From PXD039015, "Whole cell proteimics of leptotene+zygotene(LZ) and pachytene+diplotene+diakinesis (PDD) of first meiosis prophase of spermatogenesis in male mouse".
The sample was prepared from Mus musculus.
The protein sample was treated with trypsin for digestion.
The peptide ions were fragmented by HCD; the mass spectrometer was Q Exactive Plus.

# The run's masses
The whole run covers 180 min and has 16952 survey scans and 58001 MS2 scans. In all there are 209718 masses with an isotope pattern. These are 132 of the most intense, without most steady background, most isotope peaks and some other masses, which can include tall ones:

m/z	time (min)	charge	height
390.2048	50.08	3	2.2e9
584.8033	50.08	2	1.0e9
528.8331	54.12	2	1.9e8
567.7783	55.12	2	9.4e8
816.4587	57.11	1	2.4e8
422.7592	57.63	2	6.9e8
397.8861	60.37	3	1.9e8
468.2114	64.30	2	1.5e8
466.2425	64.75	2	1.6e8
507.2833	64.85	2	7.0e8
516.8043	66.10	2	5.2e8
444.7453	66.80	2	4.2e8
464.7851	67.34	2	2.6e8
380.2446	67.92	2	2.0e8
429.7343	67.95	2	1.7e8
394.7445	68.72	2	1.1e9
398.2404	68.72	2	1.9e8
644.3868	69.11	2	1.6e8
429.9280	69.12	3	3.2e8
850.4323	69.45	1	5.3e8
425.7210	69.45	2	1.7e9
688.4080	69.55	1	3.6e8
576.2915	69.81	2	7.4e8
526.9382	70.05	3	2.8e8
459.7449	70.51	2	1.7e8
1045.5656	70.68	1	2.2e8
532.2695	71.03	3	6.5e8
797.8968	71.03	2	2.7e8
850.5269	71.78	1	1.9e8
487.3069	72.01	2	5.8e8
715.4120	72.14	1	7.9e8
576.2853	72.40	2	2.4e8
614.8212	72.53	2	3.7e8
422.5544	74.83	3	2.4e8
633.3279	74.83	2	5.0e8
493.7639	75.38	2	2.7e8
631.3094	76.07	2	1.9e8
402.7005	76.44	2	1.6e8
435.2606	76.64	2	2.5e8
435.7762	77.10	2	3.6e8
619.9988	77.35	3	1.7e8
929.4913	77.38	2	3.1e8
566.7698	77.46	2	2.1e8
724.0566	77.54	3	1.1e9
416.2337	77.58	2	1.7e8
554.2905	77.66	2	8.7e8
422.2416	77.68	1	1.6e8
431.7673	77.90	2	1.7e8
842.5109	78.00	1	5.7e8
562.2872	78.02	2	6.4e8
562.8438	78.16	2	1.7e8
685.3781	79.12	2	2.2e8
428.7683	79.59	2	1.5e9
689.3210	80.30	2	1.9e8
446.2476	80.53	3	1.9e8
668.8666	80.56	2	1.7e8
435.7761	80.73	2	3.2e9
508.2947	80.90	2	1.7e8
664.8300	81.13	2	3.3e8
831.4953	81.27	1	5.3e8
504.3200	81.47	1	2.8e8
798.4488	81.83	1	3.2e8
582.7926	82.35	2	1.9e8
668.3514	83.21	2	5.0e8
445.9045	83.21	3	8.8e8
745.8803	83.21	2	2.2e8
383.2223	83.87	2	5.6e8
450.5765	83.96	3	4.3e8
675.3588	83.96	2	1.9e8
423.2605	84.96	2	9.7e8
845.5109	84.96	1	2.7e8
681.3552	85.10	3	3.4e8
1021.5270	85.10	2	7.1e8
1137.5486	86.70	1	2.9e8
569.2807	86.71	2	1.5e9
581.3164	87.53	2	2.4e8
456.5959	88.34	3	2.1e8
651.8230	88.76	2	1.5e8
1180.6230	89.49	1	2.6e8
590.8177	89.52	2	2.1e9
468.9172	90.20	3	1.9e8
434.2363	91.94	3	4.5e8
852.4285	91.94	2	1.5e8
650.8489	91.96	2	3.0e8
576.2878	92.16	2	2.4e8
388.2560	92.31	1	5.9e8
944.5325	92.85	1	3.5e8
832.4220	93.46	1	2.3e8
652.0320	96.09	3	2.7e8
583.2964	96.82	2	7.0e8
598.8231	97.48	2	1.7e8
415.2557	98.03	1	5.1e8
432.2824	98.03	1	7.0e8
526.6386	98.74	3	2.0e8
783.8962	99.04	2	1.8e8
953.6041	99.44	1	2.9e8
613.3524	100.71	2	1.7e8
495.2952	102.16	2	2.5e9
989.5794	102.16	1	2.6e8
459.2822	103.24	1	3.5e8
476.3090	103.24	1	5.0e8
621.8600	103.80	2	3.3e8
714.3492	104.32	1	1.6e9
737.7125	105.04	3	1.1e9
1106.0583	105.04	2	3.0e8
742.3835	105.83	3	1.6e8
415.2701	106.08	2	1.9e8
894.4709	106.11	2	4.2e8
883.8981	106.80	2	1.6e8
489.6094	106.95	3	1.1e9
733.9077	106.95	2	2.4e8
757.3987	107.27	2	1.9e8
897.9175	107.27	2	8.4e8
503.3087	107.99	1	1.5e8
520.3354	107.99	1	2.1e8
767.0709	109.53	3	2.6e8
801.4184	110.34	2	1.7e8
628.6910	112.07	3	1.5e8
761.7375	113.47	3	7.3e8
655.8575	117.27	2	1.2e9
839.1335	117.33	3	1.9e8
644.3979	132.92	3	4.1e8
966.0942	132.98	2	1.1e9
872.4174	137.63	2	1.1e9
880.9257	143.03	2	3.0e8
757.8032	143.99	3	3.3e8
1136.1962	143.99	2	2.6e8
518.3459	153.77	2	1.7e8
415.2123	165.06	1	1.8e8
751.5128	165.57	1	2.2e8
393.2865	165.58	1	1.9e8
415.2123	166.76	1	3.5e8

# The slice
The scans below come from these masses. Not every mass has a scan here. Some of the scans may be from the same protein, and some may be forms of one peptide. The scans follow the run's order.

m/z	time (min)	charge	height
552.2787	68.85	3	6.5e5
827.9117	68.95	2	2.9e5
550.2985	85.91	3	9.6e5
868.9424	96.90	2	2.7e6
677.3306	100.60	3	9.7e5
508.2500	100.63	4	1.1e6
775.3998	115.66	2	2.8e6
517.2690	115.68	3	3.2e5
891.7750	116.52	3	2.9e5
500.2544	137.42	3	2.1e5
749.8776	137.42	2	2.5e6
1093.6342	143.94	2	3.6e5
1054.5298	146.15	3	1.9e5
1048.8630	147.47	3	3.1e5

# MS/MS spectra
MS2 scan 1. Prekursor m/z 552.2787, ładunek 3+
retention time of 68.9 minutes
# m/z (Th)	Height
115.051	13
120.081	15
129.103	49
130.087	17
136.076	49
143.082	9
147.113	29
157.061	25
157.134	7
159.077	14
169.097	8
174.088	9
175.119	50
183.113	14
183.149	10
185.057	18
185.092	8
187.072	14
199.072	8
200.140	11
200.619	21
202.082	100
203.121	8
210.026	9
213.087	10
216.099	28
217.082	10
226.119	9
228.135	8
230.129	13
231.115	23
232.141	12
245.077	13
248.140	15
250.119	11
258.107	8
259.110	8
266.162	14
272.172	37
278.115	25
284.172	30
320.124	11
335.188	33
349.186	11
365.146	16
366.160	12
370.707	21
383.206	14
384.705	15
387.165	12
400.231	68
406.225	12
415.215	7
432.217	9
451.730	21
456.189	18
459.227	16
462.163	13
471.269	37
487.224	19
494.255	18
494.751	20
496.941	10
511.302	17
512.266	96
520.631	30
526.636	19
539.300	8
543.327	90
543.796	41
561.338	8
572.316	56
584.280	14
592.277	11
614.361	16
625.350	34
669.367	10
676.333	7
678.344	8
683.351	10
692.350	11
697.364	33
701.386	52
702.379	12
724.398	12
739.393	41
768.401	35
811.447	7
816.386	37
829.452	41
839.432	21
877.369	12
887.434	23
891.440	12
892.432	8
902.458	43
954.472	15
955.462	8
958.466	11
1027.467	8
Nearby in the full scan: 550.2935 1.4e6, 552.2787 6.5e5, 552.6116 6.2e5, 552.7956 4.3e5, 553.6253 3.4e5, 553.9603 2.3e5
Match: SQRDPLAADETAPQR (secure, 99%)
From: Protein LTV1 homolog (Ltv1, Q6NSQ7)
Labelled peaks:
y1: 175.119
b2-NH3: 199.072
y3 2+: 200.619
b2: 216.099
internal AAD: 258.107
b6 2+: 349.186
y3-NH3: 383.206
b7 2+: 384.705
y3: 400.231
y4: 471.269
b4: 487.224
y5: 572.316
b5: 584.280
a6: 669.367
y6-H2O: 683.351
b6: 697.364
b7: 768.401
a8: 811.447
y7: 816.386
b8: 839.432
b9: 954.472
y9: 958.466

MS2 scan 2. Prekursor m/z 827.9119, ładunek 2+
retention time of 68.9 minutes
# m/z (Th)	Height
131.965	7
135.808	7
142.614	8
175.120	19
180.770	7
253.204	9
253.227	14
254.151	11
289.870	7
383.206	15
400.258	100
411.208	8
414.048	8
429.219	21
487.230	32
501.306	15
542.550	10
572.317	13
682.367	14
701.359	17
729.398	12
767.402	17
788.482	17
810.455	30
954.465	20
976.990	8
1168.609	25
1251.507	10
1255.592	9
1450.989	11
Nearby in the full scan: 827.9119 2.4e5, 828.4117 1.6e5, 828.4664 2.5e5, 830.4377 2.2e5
Same neutral mass as scan 1, at another charge and at about the same time. The peaks in common include scan 1's b4, b9, y1 and y5.
Match: SQRDPLAADETAPQR (probable, 90%)
From: Protein LTV1 homolog (Ltv1, Q6NSQ7)
Labelled peaks:
y1: 175.120
y3-NH3: 383.206
b4: 487.230
y5: 572.317
y6: 701.359
b9: 954.465
y11: 1168.609
b12: 1255.592

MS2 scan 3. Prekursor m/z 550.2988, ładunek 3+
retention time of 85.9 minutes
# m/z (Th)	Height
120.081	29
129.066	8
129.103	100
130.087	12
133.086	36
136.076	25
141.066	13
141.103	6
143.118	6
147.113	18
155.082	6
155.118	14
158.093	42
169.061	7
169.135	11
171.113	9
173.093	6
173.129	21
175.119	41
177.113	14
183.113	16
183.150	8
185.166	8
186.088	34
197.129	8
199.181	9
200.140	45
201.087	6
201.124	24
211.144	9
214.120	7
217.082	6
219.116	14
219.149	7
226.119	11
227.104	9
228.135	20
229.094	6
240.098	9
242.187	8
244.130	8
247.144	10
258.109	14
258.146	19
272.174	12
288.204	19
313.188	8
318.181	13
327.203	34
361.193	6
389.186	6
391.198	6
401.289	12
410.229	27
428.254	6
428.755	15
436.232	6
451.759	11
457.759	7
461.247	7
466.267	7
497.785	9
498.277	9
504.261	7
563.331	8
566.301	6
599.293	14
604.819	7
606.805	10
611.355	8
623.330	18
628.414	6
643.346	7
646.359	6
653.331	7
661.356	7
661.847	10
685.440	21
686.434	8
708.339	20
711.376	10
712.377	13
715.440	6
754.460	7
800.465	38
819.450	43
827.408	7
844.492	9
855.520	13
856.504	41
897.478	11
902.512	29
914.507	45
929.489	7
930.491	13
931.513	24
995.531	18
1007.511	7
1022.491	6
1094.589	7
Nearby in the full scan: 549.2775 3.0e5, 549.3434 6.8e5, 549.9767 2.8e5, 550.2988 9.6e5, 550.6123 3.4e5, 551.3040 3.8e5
Match: NIVNNYSEAEIKVR (probable, 90%)
From: Epsin-2 (Epn2, Q8CHU3)
Labelled peaks:
Imm-Y: 136.076
y1-NH3: 158.093
y1: 175.119
a2: 200.140
b2: 228.135
b3: 327.203
y8 2+: 466.267
y10 2+: 604.819
y11-NH3 2+: 653.331
y11 2+: 661.847
y12 2+: 711.376
y7: 844.492
y9: 1094.589

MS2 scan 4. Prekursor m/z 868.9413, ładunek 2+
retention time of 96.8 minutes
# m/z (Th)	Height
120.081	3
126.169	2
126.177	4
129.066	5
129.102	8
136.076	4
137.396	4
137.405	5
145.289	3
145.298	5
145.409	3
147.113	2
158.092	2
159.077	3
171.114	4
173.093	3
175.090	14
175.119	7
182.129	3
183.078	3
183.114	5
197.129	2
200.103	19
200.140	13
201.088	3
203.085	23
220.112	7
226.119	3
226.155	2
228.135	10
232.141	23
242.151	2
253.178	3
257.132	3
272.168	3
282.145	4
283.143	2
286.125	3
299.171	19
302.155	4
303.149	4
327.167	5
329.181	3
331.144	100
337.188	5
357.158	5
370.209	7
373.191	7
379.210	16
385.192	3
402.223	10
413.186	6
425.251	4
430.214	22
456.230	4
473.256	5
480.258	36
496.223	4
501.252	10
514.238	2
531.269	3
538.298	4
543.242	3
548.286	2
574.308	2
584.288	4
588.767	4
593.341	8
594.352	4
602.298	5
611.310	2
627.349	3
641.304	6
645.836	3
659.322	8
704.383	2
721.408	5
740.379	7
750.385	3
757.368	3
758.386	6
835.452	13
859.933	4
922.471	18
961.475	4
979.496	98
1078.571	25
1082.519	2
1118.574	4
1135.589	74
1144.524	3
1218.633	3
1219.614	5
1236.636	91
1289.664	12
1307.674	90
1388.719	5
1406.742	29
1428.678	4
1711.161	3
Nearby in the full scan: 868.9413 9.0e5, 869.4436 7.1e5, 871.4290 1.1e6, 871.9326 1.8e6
Match: MAQVATGVGSNQITFGR (secure, 99%)
From: Epsin-2 (Epn2, Q8CHU3)
Labelled peaks:
Imm-F: 120.081
y1-NH3: 158.092
internal TG: 159.077
internal VA: 171.114
internal AT: 173.093
a2: 175.090
y1: 175.119
internal AQ: 200.103
internal QV-CO: 200.140
b2: 203.085
internal QV: 228.135
y2: 232.141
internal QI: 242.151
internal AQV: 299.171
a3: 303.149
internal VATG: 329.181
b3: 331.144
internal AQVA: 370.209
y3: 379.210
b4-NH3: 413.186
b4: 430.214
a5: 473.256
y4: 480.258
b5: 501.252
y10-NH3 2+: 531.269
b6-H2O: 584.288
y5: 593.341
b6: 602.298
b7-H2O: 641.304
b7: 659.322
y6: 721.408
b8-H2O: 740.379
b8: 758.386
y7: 835.452
precursor-H2O 2+: 859.933
y8: 922.471
y9: 979.496
y10: 1078.571
y11: 1135.589
y12-H2O: 1218.633
y12-NH3: 1219.614
y12: 1236.636
y13-H2O: 1289.664
y13: 1307.674
y14-H2O: 1388.719
y14: 1406.742

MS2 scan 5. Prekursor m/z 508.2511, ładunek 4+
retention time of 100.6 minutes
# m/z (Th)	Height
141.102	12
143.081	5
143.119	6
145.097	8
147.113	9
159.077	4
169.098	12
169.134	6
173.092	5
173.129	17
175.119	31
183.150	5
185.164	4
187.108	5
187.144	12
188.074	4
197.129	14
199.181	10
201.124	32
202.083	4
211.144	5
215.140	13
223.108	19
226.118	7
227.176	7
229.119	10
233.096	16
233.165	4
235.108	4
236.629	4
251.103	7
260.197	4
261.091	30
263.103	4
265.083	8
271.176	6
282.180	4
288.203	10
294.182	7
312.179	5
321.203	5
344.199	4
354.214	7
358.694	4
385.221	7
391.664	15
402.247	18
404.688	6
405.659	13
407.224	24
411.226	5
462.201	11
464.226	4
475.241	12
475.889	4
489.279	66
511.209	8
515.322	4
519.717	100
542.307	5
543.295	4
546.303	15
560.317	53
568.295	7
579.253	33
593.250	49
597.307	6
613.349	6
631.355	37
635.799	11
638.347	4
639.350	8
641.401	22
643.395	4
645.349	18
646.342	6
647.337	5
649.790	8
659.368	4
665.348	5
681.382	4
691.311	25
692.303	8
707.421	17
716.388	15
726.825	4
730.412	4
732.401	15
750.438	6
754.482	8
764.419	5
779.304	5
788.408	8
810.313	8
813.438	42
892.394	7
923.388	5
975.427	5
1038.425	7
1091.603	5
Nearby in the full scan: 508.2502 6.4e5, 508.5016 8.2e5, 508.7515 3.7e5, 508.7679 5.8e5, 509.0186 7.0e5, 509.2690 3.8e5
Match: DDDRNGHIDFITAASNLR (secure, 99%)
From: Ubiquitin-like modifier-activating enzyme 6 (Uba6, Q8C7R4)
Labelled peaks:
internal AA: 143.081
internal TA-CO: 145.097
internal AS: 159.077
internal TA: 173.092
y1: 175.119
internal IT-CO: 187.144
internal IT-H2O: 197.129
internal SN: 202.083
internal IT: 215.140
internal ID: 229.119
internal DF-CO: 235.108
y4-NH3 2+: 236.629
internal DF: 263.103
y2-NH3: 271.176
y2: 288.203
y3-NH3: 385.221
y3: 402.247
b7 2+: 405.659
b8 2+: 462.201
y4: 489.279
b9 2+: 519.717
y5-H2O: 542.307
y5-NH3: 543.295
y5: 560.317
b10 2+: 593.250
y6-H2O: 613.349
y6: 631.355
b11 2+: 649.790
b12-H2O 2+: 691.311
b13-H2O 2+: 726.825
y7: 732.401
b7: 810.313
b9: 1038.425
Probably co-isolated: ISMEKGDMITLPAGIYHR (4+), giving b2 201.124, y2 312.179, y3 475.241, y5 645.349, y6 716.388, y7 813.438, b8 892.394

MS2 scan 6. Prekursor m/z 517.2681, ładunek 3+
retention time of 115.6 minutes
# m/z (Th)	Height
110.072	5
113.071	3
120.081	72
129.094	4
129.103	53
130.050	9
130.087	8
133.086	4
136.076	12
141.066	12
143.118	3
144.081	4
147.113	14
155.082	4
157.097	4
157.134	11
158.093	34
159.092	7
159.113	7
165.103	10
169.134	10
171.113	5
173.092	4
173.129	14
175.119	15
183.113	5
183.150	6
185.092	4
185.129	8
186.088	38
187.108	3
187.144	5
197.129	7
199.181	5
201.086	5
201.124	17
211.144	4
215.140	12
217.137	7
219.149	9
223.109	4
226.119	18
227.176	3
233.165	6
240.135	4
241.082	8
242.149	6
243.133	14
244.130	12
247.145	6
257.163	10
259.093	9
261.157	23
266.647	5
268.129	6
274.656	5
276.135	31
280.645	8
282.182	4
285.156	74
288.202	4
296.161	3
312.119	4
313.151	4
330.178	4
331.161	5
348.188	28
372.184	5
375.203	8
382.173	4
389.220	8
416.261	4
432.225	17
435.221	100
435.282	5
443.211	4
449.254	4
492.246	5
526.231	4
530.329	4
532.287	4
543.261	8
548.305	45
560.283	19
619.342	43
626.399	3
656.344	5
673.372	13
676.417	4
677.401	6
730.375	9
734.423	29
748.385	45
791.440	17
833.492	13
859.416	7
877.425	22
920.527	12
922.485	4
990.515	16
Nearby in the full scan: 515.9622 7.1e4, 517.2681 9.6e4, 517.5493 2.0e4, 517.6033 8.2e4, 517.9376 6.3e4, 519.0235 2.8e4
Match: NAVFQLEEALSSNK (secure, 99%)
From: Ubiquitin-like modifier-activating enzyme 6 (Uba6, Q8C7R4)
Labelled peaks:
Imm-F: 120.081
y1-H2O: 129.103
y1-NH3: 130.087
internal AV-CO: 143.118
y1: 147.113
internal AL-CO: 157.134
a2: 158.093
internal AV: 171.113
internal EA-CO: 173.092
internal LS-CO: 173.129
internal LS-H2O: 183.113
internal AL: 185.129
b2: 186.088
internal EA: 201.086
internal LS: 201.124
internal LE-CO: 215.140
internal VF-CO: 219.149
internal EE-H2O: 241.082
internal QL: 242.149
internal LE: 243.133
y2-NH3: 244.130
internal VF: 247.145
a3: 257.163
internal EE: 259.093
y2: 261.157
b3-NH3: 268.129
y5 2+: 274.656
internal FQ: 276.135
b3: 285.156
y3-H2O: 330.178
y3-NH3: 331.161
y3: 348.188
internal VFQ: 375.203
internal FQL: 389.220
b4: 432.225
y4: 435.221
internal LEEA: 443.211
a5: 532.287
b5-NH3: 543.261
y5: 548.305
b5: 560.283
y6: 619.342
b6-NH3: 656.344
b6: 673.372
y7-H2O: 730.375
y7: 748.385
y8-H2O: 859.416
y8: 877.425
y9: 990.515

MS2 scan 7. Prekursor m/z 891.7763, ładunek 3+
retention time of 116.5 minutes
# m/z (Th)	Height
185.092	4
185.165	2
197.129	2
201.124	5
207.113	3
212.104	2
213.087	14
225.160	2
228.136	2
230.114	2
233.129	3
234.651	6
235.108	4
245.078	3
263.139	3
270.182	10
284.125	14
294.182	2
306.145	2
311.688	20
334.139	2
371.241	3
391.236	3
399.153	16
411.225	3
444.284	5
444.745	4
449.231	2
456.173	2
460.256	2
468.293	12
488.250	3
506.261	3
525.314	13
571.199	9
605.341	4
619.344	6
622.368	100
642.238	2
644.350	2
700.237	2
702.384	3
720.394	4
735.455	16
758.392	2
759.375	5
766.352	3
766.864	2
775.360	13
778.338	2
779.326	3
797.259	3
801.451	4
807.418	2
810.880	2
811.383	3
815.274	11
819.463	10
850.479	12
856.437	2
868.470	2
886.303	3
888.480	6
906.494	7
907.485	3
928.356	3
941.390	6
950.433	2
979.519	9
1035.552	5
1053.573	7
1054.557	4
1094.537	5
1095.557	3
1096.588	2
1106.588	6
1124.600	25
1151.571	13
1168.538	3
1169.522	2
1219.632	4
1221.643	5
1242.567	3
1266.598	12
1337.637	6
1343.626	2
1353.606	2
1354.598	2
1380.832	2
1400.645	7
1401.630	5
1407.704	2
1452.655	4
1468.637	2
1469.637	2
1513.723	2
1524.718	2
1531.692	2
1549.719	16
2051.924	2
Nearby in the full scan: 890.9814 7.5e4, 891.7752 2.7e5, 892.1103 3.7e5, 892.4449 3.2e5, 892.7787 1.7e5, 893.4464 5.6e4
Match: KYVDLTVSFAPDADGDEDLPGPPVR (secure, 99%)
From: Ubiquitin-like modifier-activating enzyme 6 (Uba6, Q8C7R4)
Labelled peaks:
internal PD-CO: 185.092
internal PV: 197.129
internal TV: 201.124
internal SF-CO: 207.113
internal PD: 213.087
y4 2+: 234.651
internal SF: 235.108
internal DE: 245.078
internal YV: 263.139
internal APD: 284.125
internal PPV: 294.182
internal SFA: 306.145
y6 2+: 311.688
y3: 371.241
b3: 391.236
internal PDAD: 399.153
b8-H2O 2+: 444.745
internal PDADG: 456.173
y4: 468.293
b4-H2O: 488.250
b4: 506.261
y5: 525.314
internal PDADGD: 571.199
y6-NH3: 605.341
b5: 619.344
y6: 622.368
b6-H2O: 702.384
b6: 720.394
y7: 735.455
y15-H2O 2+: 766.352
y15 2+: 775.360
b7-H2O: 801.451
y16 2+: 810.880
y16 2+ M+1: 811.383
b7: 819.463
y8: 850.479
b8-H2O: 888.480
b8: 906.494
y9: 979.519
b9-H2O: 1035.552
b9: 1053.573
b10-H2O: 1106.588
b10: 1124.600
y11: 1151.571
b11: 1221.643
y12: 1266.598
y13: 1337.637
y14: 1452.655
y15-H2O: 1531.692
y15: 1549.719

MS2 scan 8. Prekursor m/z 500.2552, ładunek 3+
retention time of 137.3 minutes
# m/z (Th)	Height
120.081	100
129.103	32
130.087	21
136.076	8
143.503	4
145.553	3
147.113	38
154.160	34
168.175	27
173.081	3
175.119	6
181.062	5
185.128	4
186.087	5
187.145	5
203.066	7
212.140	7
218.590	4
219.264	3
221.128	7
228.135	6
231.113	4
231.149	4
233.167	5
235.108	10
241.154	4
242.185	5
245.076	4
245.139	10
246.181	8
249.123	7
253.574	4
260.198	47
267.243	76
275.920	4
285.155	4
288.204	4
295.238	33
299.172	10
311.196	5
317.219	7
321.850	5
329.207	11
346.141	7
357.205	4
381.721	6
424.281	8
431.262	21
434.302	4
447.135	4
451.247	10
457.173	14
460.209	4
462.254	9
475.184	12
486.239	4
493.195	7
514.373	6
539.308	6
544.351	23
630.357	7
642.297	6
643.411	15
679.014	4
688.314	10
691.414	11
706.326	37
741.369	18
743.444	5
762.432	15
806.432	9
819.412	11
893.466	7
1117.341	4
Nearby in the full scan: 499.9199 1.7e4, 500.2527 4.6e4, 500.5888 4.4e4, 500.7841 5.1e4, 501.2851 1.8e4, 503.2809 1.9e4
Match: EDFTLSDFINAVK (secure, 99%)
From: Ubiquitin-like modifier-activating enzyme 6 (Uba6, Q8C7R4)
Labelled peaks:
Imm-F: 120.081
y1-H2O: 129.103
y1-NH3: 130.087
y1: 147.113
b2: 245.076
y2: 246.181
internal NAV: 285.155
internal INA: 299.172
y3: 317.219
y4: 431.262
b4-H2O: 475.184
b4: 493.195
y5: 544.351
y6: 691.414
y7: 806.432
y8: 893.466

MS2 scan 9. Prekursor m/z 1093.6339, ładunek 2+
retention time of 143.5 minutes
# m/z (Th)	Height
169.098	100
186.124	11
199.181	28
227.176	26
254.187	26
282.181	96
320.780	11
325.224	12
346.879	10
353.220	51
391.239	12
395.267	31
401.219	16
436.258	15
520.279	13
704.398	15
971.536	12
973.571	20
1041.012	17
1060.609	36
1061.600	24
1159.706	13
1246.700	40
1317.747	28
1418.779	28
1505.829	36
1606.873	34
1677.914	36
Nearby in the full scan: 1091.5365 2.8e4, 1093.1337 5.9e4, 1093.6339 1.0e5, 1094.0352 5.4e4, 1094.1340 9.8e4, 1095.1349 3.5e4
Match: IIPAIATSTAAVSGLVALEM[+15.9949]IK via the M+1 peak (probable, 90%)
From: Ubiquitin-like modifier-activating enzyme 6 (Uba6, Q8C7R4)
Labelled peaks:
a2: 199.181
b2: 227.176
internal IPA: 282.181
internal PAIA: 353.220
b4: 395.267
y20-NH3 2+: 971.536
y12: 1246.700
y13: 1317.747
y15: 1505.829
y16: 1606.873
y17: 1677.914

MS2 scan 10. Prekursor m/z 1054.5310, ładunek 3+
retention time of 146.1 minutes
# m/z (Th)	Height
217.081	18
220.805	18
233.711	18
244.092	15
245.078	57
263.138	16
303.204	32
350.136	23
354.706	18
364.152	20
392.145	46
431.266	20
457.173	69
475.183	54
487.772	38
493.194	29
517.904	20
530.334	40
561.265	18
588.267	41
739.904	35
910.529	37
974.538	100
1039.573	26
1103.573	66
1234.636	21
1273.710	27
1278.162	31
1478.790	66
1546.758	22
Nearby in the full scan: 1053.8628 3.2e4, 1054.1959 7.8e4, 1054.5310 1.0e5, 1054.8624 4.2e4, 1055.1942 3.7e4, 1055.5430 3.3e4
Match: EDFTLSDFINAVKENYGIEPTM[+15.9949]VVQGVK via the M+2 peak (outside chance, 35%) or EDFTLSDFINAVKEN[+0.9840]YGIEPTM[+15.9949]VVQGVK via the M+1 peak (outside chance, 35%) or EDFTLSDFIN[+0.9840]AVKENYGIEPTM[+15.9949]VVQGVK via the M+1 peak (outside chance, 15%)
From: Ubiquitin-like modifier-activating enzyme 6 (Uba6, Q8C7R4)
Labelled peaks under the best match:
a2: 217.081
internal EN: 244.092
b2: 245.078
y3: 303.204
internal SDF: 350.136
a3: 364.152
b3: 392.145
y4: 431.266
b4-H2O: 475.183
y9 2+: 487.772
b4: 493.194
y5: 530.334
b5-H2O: 588.267
y9: 974.538
y10: 1103.573

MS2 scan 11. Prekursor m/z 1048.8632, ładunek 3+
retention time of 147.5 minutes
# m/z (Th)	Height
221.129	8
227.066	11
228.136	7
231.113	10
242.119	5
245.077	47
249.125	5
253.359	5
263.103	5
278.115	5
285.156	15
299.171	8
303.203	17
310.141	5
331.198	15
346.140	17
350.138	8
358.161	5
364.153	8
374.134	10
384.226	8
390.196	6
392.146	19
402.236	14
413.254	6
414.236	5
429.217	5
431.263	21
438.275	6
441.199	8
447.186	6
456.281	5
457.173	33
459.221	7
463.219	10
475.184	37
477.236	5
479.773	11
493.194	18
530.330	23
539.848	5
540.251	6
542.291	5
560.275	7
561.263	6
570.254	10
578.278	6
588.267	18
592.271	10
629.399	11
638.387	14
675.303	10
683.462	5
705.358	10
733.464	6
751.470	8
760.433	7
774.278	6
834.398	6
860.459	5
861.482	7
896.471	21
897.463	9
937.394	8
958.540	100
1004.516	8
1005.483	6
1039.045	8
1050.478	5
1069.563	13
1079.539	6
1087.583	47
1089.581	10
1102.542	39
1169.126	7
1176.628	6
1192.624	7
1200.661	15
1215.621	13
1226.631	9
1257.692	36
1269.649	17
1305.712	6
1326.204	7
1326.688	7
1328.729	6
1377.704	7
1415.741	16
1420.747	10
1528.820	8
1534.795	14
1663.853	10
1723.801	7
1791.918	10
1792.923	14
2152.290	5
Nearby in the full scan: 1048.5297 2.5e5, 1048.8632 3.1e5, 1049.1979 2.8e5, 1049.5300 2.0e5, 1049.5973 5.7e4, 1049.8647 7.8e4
Match: EDFTLSDFINAVKENYGIEPTMVVQGVK via the M+1 peak (probable, 90%) or EDFTLSDFIN[+0.9840]AVKENYGIEPTMVVQGVK (outside chance, 10%)
From: Ubiquitin-like modifier-activating enzyme 6 (Uba6, Q8C7R4)
Labelled peaks under the best match:
internal FT-CO: 221.129
b2-H2O: 227.066
internal IN: 228.136
internal FT-H2O: 231.113
b2: 245.077
internal FT: 249.125
internal DF: 263.103
internal NY: 278.115
internal NAV: 285.156
internal INA: 299.171
y3: 303.203
a3: 364.153
b3-H2O: 374.134
internal VVQG: 384.226
b3: 392.146
y4-H2O: 413.254
y4-NH3: 414.236
internal PTMV: 429.217
y4: 431.263
internal LSDF: 463.219
b4-H2O: 475.184
internal DFTL: 477.236
y9 2+: 479.773
b4: 493.194
y5: 530.330
b5-H2O: 588.267
y6: 629.399
b6-H2O: 675.303
y7: 760.433
y8: 861.482
y16 2+: 896.471
b8-H2O: 937.394
y9: 958.540
b9-H2O: 1050.478
y10-H2O: 1069.563
y10: 1087.583
y11: 1200.661
y12: 1257.692
y23 2+: 1269.649
y24 2+: 1326.204
y13: 1420.747
y14: 1534.795
y15: 1663.853
b15: 1723.801
y16: 1791.918
y16 M+1: 1792.923

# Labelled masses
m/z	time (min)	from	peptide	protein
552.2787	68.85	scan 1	SQRDPLAADETAPQR	Ltv1
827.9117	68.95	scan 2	SQRDPLAADETAPQR	Ltv1
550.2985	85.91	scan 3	NIVNNYSEAEIKVR	Epn2
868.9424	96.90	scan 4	MAQVATGVGSNQITFGR	Epn2
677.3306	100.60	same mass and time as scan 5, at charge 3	DDDRNGHIDFITAASNLR	Uba6
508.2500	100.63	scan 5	DDDRNGHIDFITAASNLR	Uba6
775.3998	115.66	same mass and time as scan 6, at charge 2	NAVFQLEEALSSNK	Uba6
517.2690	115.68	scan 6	NAVFQLEEALSSNK	Uba6
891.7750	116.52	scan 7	KYVDLTVSFAPDADGDEDLPGPPVR	Uba6
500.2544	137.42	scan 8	EDFTLSDFINAVK	Uba6
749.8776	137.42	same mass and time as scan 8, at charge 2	EDFTLSDFINAVK	Uba6
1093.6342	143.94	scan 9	IIPAIATSTAAVSGLVALEM[+15.9949]IK via the M+1 peak	Uba6
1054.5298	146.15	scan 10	EDFTLSDFINAVKENYGIEPTM[+15.9949]VVQGVK via the M+2 peak (uncertain)	Uba6
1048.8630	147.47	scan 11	EDFTLSDFINAVKENYGIEPTMVVQGVK via the M+1 peak	Uba6

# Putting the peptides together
- Scans 3 and 4: 2 peptides of Epsin-2 (Epn2, Q8CHU3). These scans cover residues 12-25 and 154-170 of its 595 residues.
- Scans 5, 6, 7, 8, 9, 10 and 11: 6 peptides of Ubiquitin-like modifier-activating enzyme 6 (Uba6, Q8C7R4). These scans cover residues 823-836, 852-869, 890-911, 964-991 and 1020-1044 of its 1053 residues.